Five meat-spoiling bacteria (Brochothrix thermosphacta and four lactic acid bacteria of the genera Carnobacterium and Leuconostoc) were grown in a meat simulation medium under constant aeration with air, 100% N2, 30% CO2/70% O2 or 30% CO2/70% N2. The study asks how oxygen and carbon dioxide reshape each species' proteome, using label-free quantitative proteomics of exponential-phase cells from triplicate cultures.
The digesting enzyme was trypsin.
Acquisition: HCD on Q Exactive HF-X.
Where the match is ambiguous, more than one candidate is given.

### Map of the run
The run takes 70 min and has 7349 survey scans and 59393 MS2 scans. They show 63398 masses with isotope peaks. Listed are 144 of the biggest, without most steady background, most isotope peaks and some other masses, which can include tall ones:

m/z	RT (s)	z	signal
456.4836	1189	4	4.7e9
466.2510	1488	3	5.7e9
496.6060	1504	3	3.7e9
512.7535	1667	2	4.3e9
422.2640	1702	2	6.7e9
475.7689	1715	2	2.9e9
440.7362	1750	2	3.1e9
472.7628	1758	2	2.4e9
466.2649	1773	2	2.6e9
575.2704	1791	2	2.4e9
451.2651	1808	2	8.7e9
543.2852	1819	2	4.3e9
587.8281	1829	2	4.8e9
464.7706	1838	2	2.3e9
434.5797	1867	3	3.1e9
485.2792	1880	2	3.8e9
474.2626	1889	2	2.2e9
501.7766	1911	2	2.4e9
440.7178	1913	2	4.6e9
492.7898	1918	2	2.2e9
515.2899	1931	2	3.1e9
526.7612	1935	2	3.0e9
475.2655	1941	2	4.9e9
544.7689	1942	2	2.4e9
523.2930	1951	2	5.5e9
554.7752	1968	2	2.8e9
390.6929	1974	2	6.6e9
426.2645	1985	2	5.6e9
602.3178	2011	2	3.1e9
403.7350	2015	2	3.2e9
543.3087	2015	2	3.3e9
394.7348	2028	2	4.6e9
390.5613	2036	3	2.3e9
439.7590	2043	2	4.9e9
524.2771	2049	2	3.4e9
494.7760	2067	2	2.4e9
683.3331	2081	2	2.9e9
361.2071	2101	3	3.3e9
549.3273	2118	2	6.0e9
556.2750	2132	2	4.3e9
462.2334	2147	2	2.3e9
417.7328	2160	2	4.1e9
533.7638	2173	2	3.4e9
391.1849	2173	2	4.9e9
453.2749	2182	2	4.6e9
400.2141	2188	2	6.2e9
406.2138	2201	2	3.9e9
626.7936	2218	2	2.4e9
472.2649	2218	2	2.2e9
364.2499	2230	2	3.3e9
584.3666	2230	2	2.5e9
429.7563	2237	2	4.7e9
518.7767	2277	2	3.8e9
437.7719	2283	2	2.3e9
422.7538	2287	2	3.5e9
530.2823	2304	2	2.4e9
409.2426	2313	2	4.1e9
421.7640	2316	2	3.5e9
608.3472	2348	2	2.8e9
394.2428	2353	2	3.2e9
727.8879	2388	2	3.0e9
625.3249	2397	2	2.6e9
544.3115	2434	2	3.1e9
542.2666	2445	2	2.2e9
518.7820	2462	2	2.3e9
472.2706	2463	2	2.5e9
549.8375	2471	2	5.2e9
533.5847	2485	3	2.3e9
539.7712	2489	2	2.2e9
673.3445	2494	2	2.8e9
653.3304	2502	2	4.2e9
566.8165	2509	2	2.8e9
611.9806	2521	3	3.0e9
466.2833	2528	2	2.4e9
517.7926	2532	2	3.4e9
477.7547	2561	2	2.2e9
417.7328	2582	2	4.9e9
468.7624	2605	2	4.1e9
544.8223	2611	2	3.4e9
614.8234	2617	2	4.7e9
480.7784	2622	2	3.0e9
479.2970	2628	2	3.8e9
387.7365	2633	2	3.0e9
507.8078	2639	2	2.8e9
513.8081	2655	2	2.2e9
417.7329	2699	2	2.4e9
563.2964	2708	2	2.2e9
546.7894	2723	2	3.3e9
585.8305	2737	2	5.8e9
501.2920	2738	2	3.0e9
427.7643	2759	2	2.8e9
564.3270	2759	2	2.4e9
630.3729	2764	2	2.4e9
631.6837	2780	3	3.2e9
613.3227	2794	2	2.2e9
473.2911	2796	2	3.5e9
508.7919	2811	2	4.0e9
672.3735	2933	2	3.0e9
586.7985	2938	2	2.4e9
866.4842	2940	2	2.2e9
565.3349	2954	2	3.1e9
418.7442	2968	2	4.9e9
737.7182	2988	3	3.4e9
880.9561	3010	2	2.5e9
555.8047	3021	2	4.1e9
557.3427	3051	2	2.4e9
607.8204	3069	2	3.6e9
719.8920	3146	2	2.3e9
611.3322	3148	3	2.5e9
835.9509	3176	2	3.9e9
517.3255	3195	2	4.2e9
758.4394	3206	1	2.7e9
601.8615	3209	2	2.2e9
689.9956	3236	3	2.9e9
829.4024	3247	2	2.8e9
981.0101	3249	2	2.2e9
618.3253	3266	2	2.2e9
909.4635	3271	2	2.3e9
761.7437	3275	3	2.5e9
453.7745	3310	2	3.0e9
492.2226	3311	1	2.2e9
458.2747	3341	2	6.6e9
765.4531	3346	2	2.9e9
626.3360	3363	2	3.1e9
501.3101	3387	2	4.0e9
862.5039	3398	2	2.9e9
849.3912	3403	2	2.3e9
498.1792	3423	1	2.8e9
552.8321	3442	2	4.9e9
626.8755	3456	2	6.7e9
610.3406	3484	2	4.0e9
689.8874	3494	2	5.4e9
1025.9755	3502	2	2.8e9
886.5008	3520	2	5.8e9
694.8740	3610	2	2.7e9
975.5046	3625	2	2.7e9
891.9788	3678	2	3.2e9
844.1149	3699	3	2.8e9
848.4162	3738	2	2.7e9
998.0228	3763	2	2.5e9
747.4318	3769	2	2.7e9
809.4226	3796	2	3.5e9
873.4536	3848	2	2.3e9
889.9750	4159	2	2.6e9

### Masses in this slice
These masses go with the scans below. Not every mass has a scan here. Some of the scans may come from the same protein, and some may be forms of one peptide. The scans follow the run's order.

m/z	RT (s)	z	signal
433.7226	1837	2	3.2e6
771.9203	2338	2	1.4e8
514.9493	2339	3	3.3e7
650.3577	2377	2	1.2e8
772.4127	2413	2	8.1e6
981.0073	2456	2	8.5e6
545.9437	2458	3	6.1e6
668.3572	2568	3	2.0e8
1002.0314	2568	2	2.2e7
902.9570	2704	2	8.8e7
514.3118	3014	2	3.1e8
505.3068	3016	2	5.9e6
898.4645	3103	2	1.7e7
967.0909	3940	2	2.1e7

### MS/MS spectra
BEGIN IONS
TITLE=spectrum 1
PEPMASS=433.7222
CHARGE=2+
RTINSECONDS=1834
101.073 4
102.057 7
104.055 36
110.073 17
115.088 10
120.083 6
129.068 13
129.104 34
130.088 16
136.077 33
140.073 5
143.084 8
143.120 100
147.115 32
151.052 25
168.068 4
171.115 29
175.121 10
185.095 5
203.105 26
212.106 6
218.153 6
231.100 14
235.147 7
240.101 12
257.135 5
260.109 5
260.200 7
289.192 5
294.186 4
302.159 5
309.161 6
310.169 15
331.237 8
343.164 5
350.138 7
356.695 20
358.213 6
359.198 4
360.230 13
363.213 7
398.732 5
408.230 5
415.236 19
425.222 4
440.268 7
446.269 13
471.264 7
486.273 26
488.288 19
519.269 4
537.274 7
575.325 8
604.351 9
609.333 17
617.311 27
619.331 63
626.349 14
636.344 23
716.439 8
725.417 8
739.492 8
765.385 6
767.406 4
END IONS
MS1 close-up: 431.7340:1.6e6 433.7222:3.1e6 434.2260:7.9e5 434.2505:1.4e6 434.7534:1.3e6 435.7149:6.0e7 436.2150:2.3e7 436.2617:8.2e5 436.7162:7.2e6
Best match: TEVENFK
Confidence in the match: firm
Protein: Cell division initiation protein DivIVA (C122C_1886, A0A9Q3XTJ8)
Assignments: 102.057 immonium E; 120.083 immonium F; 129.104 y1-18; 130.088 y1-17; 147.115 y1; 203.105 a2; 231.100 b2; 294.186 y2; 408.230 y3; 537.274 y4; 636.344 y5; 765.385 y6

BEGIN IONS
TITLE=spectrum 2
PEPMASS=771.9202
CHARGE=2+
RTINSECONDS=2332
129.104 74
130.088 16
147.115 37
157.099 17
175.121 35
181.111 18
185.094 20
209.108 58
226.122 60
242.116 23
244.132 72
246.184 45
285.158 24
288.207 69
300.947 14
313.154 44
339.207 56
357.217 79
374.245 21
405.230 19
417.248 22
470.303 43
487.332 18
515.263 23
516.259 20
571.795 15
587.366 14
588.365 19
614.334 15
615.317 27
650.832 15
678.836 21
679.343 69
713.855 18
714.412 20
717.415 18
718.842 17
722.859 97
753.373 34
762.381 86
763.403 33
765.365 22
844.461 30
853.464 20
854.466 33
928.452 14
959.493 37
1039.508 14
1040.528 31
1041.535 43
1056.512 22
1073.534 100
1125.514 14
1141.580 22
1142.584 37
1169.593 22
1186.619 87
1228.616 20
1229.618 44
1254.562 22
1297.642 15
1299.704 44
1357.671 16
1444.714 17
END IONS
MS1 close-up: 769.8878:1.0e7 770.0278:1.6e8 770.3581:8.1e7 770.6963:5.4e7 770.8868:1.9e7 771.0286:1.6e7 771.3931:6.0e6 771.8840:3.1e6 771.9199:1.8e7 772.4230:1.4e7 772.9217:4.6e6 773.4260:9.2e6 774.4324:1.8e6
Best match: DKLLNDNDQLQVK
Confidence in the match: firm
Protein: Cell division initiation protein DivIVA (C122C_1886, A0A9Q3XTJ8)
Assignments: 129.104 y1-18; 130.088 y1-17; 147.115 y1; 226.122 b2-18; 244.132 b2; 246.184 y2; 339.207 b3-18; 357.217 b3; 374.245 y3; 470.303 b4; 487.332 y4; 763.403 parent-17(2+); 844.461 y7; 928.452 b8; 959.493 y8; 1056.512 b9; 1073.534 y9; 1169.593 b10; 1186.619 y10; 1297.642 b11; 1299.704 y11

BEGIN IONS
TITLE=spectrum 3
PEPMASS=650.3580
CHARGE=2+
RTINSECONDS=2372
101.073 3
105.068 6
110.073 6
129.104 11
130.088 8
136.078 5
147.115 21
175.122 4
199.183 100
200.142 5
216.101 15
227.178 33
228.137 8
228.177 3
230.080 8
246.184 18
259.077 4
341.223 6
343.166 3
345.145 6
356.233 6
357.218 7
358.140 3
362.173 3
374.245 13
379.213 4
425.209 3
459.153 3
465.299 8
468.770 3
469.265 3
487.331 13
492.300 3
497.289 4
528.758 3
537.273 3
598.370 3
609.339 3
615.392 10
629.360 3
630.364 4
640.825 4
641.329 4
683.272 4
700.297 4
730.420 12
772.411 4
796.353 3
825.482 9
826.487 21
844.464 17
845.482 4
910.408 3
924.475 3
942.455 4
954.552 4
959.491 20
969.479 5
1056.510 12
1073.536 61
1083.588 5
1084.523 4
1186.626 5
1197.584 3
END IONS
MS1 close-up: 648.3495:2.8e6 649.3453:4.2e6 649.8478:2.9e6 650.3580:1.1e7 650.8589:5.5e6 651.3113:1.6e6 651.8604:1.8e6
Compared with scan 2, the neutral mass is about 243.12 Da lighter. Shared peaks include that scan's y1, y2, y3, y4, y7, y8, y9 and y10. Shifted by that mass: scan 2's b4 to 227.178 (b2 here).
Best match: LLNDNDQLQVK
Confidence in the match: firm
Protein: Cell division initiation protein DivIVA (C122C_1886, A0A9Q3XTJ8)
Assignments: 101.073 immonium Q; 129.104 y1-18; 130.088 y1-17; 147.115 y1; 199.183 a2; 200.142 int. LN-28; 227.178 b2; 228.137 int. LN; 230.080 int. ND; 246.184 y2; 341.223 b3; 343.166 int. LND; 356.233 y3-18; 357.218 y3-17; 358.140 int. NDQ; 374.245 y3; 459.153 int. NDND; 487.331 y4; 528.758 y9-17(2+); 537.273 y9(2+); 598.370 y5-17; 615.392 y5; 730.420 y6; 796.353 b7-17; 844.464 y7; 959.491 y8; 1056.510 y9-17; 1073.536 y9; 1186.626 y10
Likely also present: SQEQPVHIFGR (2+, m/z 649.35): 175.122 y1; 216.101 b2; 345.145 b3; 379.213 y3; 492.300 y4; 629.360 y5; 825.482 y7

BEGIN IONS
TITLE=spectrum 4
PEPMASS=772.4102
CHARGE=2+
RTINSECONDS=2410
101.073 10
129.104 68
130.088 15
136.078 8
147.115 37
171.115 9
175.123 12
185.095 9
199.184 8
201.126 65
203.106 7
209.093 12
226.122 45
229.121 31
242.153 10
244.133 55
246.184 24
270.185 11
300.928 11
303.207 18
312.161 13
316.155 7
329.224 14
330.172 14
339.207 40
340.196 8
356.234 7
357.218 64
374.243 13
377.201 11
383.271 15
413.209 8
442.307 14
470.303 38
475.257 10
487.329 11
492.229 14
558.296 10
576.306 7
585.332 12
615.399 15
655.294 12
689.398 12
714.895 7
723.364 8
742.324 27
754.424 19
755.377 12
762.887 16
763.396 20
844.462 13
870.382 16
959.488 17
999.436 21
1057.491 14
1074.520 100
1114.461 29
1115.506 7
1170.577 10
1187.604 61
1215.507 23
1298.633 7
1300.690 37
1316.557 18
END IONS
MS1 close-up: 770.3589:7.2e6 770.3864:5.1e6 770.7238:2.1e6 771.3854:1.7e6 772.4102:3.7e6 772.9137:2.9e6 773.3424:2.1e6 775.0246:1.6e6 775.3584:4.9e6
Relative to scan 2, the neutral mass is about 0.98 Da heavier. The peaks in common include that scan's b3, b4, y1, y2, y3, y4, y7 and y8. Shifted by that mass: scan 2's b9 to 1057.491, b10 to 1170.577, b11 to 1298.633, y9 to 1074.520, y10 to 1187.604.
Best match: DKLLN(deam)DNDQLQVK
Confidence in the match: firm
Protein: Cell division initiation protein DivIVA (C122C_1886, A0A9Q3XTJ8)
Assignments: 101.073 immonium Q; 129.104 y1-18; 130.088 y1-17; 147.115 y1; 201.126 int. LN(deam)-28; 226.122 b2-18; 229.121 int. LN(deam); 242.153 int. QL; 244.133 b2; 246.184 y2; 329.224 a3; 339.207 b3-18; 356.234 y3-18; 357.218 b3; 374.243 y3; 442.307 a4; 470.303 b4; 487.329 y4; 585.332 b5; 714.895 y12(2+); 844.462 y7; 959.488 y8; 1057.491 b9; 1074.520 y9; 1170.577 b10; 1187.604 y10; 1298.633 b11; 1300.690 y11

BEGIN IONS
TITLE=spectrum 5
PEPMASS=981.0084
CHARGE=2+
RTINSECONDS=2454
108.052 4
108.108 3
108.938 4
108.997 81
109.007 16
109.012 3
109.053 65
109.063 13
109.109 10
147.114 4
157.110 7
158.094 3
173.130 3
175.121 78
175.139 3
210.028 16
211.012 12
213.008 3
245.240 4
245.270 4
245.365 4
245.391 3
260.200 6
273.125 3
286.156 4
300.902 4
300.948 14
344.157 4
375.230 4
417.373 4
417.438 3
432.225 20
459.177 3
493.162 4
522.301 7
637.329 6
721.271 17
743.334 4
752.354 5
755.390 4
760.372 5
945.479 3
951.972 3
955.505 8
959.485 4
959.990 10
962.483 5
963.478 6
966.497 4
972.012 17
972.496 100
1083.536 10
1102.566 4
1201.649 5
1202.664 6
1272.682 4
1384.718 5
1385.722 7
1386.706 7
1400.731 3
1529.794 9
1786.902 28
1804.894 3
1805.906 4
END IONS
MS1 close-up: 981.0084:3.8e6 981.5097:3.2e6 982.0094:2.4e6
Best match: REQVNQSIFVAQEAADR
Confidence in the match: firm
Protein: Cell division initiation protein DivIVA (C122C_1886, A0A9Q3XTJ8)
Assignments: 157.110 y1-18; 158.094 y1-17; 175.121 y1; 273.125 y2-17; 286.156 b2; 344.157 y3-17; 432.225 y4; 743.334 y7-17; 755.390 b6; 760.372 y7; 955.505 b8; 972.012 parent-18(2+); 972.496 parent-17(2+); 1102.566 b9; 1201.649 b10; 1272.682 b11; 1400.731 b12; 1529.794 b13; 1786.902 b16; 1804.894 y16; 1805.906 y16 13C

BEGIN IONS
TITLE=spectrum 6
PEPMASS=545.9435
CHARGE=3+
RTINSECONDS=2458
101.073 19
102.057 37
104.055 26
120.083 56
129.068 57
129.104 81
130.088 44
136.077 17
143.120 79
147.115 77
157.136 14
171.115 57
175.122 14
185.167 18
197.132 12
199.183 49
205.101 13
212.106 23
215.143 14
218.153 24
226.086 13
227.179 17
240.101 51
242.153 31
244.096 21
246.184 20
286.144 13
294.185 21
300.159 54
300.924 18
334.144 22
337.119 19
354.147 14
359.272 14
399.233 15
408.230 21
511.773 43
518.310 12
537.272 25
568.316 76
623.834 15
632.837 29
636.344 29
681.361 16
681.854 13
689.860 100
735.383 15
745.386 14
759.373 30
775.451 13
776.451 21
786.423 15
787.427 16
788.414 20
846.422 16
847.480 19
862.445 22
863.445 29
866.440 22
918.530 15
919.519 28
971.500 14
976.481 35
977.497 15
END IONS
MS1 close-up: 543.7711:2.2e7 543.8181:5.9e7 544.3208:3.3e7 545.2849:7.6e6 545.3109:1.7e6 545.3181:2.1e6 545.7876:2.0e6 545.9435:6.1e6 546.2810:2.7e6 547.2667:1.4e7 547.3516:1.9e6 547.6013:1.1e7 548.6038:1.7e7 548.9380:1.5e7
Against scan 1, the neutral mass is about 769.38 Da heavier. The peaks in common include that scan's y1, y2, y3, y4 and y5.
Best match: EQNELRTEVENFK
Confidence in the match: firm
Protein: Cell division initiation protein DivIVA (C122C_1886, A0A9Q3XTJ8)
Assignments: 101.073 immonium Q; 102.057 a1; 120.083 immonium F; 129.104 y1-18; 130.088 y1-17; 147.115 y1; 240.101 b2-18; 294.185 y2; 354.147 b3-18; 408.230 y3; 511.773 y8(2+); 537.272 y4; 568.316 y9(2+); 623.834 y10-18(2+); 632.837 y10(2+); 636.344 y5; 689.860 y11(2+); 866.440 y7

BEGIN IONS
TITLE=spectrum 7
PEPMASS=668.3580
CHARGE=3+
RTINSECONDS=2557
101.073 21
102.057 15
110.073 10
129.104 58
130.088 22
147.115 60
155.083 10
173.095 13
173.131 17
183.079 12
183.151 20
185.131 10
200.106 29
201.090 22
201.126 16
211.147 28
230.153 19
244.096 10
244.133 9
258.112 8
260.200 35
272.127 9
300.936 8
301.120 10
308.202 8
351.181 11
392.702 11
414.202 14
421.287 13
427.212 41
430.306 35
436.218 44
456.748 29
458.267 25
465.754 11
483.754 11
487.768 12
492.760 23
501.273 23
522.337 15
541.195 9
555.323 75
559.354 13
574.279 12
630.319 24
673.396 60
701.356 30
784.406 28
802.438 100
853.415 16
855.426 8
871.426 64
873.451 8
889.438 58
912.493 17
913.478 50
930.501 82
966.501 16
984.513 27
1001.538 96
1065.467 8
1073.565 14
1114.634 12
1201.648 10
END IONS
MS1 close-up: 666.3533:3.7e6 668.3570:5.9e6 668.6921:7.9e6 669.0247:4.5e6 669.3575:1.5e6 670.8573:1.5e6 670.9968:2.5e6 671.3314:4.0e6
Best match: TKAEAEATSLAQENEGLIK
Confidence in the match: firm
Protein: Cell division initiation protein DivIVA (C122C_1886, A0A9Q3XTJ8)
Assignments: 101.073 immonium Q; 102.057 immonium E; 129.104 y1-18; 130.088 y1-17; 147.115 y1; 155.083 int. AT-18; 173.095 int. AT; 173.131 int. SL-28; 183.079 int. AE-18; 185.131 int. LA; 200.106 int. AQ; 201.090 int. AE; 201.126 int. SL; 230.153 b2; 244.096 int. EN; 258.112 int. QE; 260.200 y2; 272.127 int. AEA; 301.120 int. NEG; 351.181 b7(2+); 392.702 b8-18(2+); 414.202 int. NEGL; 430.306 y4; 436.218 b9-18(2+); 456.748 y8-18(2+); 465.754 y8(2+); 492.760 b10-18(2+); 501.273 b5; 559.354 y5; 630.319 b6; 673.396 y6; 701.356 b7; 802.438 y7; 871.426 b9-18; 889.438 b9; 912.493 y8-18; 913.478 y8-17; 930.501 y8; 984.513 b10-18; 1001.538 y9; 1073.565 b11; 1114.634 y10; 1201.648 y11

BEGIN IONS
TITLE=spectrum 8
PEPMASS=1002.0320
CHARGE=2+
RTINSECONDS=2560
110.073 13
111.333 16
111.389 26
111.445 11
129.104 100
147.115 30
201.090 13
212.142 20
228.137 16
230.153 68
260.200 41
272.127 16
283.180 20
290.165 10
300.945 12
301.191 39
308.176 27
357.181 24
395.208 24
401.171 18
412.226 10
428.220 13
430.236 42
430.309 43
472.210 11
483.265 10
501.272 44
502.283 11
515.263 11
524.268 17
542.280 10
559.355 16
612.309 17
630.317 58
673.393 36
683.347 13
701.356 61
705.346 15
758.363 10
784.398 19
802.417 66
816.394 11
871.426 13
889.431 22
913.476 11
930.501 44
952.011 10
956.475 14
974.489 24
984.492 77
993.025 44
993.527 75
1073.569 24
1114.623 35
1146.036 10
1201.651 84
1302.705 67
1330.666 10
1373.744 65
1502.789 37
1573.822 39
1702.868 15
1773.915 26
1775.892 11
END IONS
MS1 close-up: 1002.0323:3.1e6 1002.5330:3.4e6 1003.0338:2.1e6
The same neutral mass as scan 7, at another charge and at about the same time. Recurring here: that scan's y1, y2, y4, y5, y6, y8, y10 and y11.
Best match: TKAEAEATSLAQENEGLIK
Confidence in the match: firm
Protein: Cell division initiation protein DivIVA (C122C_1886, A0A9Q3XTJ8)
Assignments: 129.104 y1-18; 147.115 y1; 201.090 int. AE; 212.142 b2-18; 230.153 b2; 260.200 y2; 272.127 int. AEA; 283.180 b3-18; 301.191 b3; 401.171 int. AEAE; 412.226 b4-18; 430.236 b4; 430.309 y4; 483.265 b5-18; 501.272 b5; 559.355 y5; 612.309 b6-18; 630.317 b6; 673.393 y6; 683.347 b7-18; 701.356 b7; 784.398 b8-18; 871.426 b9-18; 889.431 b9; 913.476 y8-17; 930.501 y8; 993.025 parent-18(2+); 993.527 parent-17(2+); 1073.569 b11; 1114.623 y10; 1201.651 y11; 1302.705 y12; 1330.666 b13; 1373.744 y13; 1502.789 y14; 1573.822 y15; 1702.868 y16; 1773.915 y17

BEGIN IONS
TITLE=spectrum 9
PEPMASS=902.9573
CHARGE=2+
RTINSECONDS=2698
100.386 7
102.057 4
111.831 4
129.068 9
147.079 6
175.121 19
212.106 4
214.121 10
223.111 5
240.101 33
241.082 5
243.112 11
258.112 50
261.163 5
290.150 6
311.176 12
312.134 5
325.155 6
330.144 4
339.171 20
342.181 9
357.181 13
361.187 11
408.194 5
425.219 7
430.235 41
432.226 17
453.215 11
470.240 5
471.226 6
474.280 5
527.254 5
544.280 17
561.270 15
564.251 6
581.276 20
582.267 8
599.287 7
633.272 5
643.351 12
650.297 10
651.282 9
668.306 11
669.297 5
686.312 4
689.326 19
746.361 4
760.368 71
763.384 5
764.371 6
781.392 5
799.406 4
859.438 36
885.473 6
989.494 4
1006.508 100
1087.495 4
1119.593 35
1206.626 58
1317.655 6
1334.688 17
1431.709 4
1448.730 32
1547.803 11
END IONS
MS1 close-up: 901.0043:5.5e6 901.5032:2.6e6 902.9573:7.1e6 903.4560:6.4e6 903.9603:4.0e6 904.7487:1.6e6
Compared with scan 5, this peptide measures about 156.10 Da lighter. Recurring here: scan 5's y1, y4 and y7. Moved by the same mass: scan 5's b6 to 599.287 (b5 here), b8 to 799.406 (b7 here).
Best match: EQVNQSIFVAQEAADR
Confidence in the match: firm
Protein: Cell division initiation protein DivIVA (C122C_1886, A0A9Q3XTJ8)
Assignments: 102.057 a1; 175.121 y1; 214.121 int. VN; 240.101 b2-18; 241.082 b2-17; 243.112 int. NQ; 258.112 b2; 261.163 int. IF; 290.150 y2; 312.134 int. NQS-18; 330.144 int. NQS; 339.171 b3-18; 342.181 int. QVN; 357.181 b3; 361.187 y3; 432.226 y4; 453.215 b4-18; 470.240 int. QVNQ; 471.226 b4; 561.270 y5; 581.276 b5-18; 599.287 b5; 668.306 b6-18; 669.297 b6-17; 689.326 y6; 760.368 y7; 781.392 b7-18; 799.406 b7; 859.438 y8; 1006.508 y9; 1119.593 y10; 1206.626 y11; 1317.655 y12-17; 1334.688 y12; 1431.709 y13-17; 1448.730 y13; 1547.803 y14

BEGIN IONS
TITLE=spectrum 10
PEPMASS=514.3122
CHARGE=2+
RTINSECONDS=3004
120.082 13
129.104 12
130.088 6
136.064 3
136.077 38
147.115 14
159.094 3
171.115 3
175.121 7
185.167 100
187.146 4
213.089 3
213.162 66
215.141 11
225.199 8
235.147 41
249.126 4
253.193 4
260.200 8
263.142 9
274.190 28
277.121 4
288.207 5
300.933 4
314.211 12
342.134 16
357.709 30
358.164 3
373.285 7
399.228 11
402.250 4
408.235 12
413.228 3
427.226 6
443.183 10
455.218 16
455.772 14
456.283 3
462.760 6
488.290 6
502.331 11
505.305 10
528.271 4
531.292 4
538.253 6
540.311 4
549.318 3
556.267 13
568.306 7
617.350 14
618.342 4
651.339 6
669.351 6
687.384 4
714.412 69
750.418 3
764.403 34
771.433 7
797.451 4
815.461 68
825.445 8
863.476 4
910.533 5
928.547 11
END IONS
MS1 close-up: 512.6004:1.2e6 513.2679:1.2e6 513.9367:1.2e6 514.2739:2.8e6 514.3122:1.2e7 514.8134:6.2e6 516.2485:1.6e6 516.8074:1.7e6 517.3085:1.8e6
Best match: VLTPDEILK
Confidence in the match: firm
Protein: Cell division initiation protein DivIVA (C122C_1886, A0A9Q3XTJ8)
Assignments: 129.104 y1-18; 130.088 y1-17; 147.115 y1; 185.167 a2; 187.146 int. LT-28; 213.089 int. PD; 213.162 b2; 215.141 int. LT; 260.200 y2; 314.211 b3; 342.134 int. PDE; 357.709 y6(2+); 358.164 int. DEI; 373.285 y3; 399.228 y7-18(2+); 408.235 y7(2+); 427.226 int. LTPD; 443.183 int. TPDE; 455.218 int. PDEI; 455.772 y8-18(2+); 502.331 y4; 505.305 parent-18(2+); 568.306 int. PDEIL; 714.412 y6; 750.418 b7-18; 797.451 y7-18; 815.461 y7; 910.533 y8-18; 928.547 y8

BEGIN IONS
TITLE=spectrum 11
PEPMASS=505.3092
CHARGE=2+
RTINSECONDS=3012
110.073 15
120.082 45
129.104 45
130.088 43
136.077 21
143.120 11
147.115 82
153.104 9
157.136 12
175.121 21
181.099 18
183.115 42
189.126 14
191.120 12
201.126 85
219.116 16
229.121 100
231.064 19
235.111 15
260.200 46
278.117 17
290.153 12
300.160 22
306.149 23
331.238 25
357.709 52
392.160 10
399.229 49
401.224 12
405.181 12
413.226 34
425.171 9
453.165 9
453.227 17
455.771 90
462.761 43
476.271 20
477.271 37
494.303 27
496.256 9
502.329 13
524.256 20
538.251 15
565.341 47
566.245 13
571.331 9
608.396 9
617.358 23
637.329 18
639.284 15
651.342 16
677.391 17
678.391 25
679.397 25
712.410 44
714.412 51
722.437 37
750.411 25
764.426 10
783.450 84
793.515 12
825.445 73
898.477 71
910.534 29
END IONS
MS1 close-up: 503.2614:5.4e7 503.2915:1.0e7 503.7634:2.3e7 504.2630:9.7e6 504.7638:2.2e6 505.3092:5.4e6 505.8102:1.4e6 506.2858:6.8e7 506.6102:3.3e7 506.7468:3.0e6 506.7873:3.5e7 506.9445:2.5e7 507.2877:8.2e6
Relative to scan 10, this peptide measures about 18.01 Da lighter. Recurring here: that scan's y1, y2, y4, y6 and y6(2+). Shifted by that mass, divided by the ion's charge: that scan's y7(2+) to 399.229, y8 to 910.534.
Best match: VLT(-h2o)PDEILK
Confidence in the match: good
Protein: Cell division initiation protein DivIVA (C122C_1886, A0A9Q3XTJ8)
Assignments: 129.104 y1-18; 130.088 y1-17; 147.115 y1; 260.200 y2; 357.709 y6(2+); 399.229 y7(2+); 425.171 int. T(-h2o)PDE; 455.771 y8(2+); 502.329 y4; 617.358 y5; 637.329 b6; 714.412 y6; 750.411 b7; 910.534 y8

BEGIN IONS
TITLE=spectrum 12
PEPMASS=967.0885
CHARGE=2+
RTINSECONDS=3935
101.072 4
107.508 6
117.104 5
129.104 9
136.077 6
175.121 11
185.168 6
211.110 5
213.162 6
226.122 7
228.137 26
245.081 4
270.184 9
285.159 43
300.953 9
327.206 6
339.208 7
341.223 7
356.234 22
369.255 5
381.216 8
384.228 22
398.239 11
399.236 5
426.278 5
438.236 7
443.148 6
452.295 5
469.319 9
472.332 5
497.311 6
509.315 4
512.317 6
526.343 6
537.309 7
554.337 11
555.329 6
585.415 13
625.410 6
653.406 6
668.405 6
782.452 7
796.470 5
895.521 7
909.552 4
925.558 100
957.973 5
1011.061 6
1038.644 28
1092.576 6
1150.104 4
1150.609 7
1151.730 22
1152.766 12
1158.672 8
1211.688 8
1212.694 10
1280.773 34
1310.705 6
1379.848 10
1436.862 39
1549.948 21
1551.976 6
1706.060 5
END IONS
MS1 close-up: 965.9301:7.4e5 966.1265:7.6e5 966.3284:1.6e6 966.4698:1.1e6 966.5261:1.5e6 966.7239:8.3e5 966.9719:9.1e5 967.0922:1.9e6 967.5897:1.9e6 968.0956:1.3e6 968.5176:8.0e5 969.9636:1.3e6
Best match: VQGVLGVELLPQDIALIR
Confidence in the match: firm
Protein: RibT protein, riboflavin biosynthesis acetyltransferase (GNAT) family (C122C_0579, A0A9Q3XVY3)
Assignments: 101.072 immonium Q; 175.121 y1; 185.168 int. VL-28; 211.110 b2-17; 213.162 int. VL; 226.122 int. PQ; 228.137 b2; 270.184 int. GVL; 285.159 b3; 327.206 int. GVLG; 339.208 int. LPQ; 356.234 a4; 369.255 int. VLGV; 384.228 b4; 452.295 int. LLPQ; 469.319 a5; 472.332 y4; 497.311 b5; 526.343 a6; 537.309 b6-17; 554.337 b6; 585.415 y5; 625.410 a7; 653.406 b7; 782.452 b8; 925.558 y8; 1038.644 y9; 1151.730 y10; 1280.773 y11; 1379.848 y12; 1436.862 y13; 1549.948 y14

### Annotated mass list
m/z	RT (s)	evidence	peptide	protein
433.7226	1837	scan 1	TEVENFK	Cell division initiation protein DivIVA (A0A9Q3XTJ8)
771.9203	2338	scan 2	DKLLNDNDQLQVK	Cell division initiation protein DivIVA (A0A9Q3XTJ8)
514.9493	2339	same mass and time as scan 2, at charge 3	DKLLNDNDQLQVK	Cell division initiation protein DivIVA (A0A9Q3XTJ8)
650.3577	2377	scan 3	LLNDNDQLQVK	Cell division initiation protein DivIVA (A0A9Q3XTJ8)
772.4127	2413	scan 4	DKLLN(deam)DNDQLQVK	Cell division initiation protein DivIVA (A0A9Q3XTJ8)
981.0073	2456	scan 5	REQVNQSIFVAQEAADR	Cell division initiation protein DivIVA (A0A9Q3XTJ8)
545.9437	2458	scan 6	EQNELRTEVENFK	Cell division initiation protein DivIVA (A0A9Q3XTJ8)
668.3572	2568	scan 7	TKAEAEATSLAQENEGLIK	Cell division initiation protein DivIVA (A0A9Q3XTJ8)
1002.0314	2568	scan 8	TKAEAEATSLAQENEGLIK	Cell division initiation protein DivIVA (A0A9Q3XTJ8)
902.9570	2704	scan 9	EQVNQSIFVAQEAADR	Cell division initiation protein DivIVA (A0A9Q3XTJ8)
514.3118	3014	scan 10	VLTPDEILK	Cell division initiation protein DivIVA (A0A9Q3XTJ8)
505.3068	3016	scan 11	VLT(-h2o)PDEILK	Cell division initiation protein DivIVA (A0A9Q3XTJ8)
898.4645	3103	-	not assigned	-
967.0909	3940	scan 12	VQGVLGVELLPQDIALIR	RibT protein, riboflavin biosynthesis acetyltransferase (GNAT) family (A0A9Q3XVY3)

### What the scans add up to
- Scans 1, 2, 3, 4, 5, 6, 7, 8, 9, 10 and 11: 8 peptides of Cell division initiation protein DivIVA (C122C_1886, A0A9Q3XTJ8). These scans cover residues 2-10, 45-57, 65-81 and 110-141 of its 229 residues.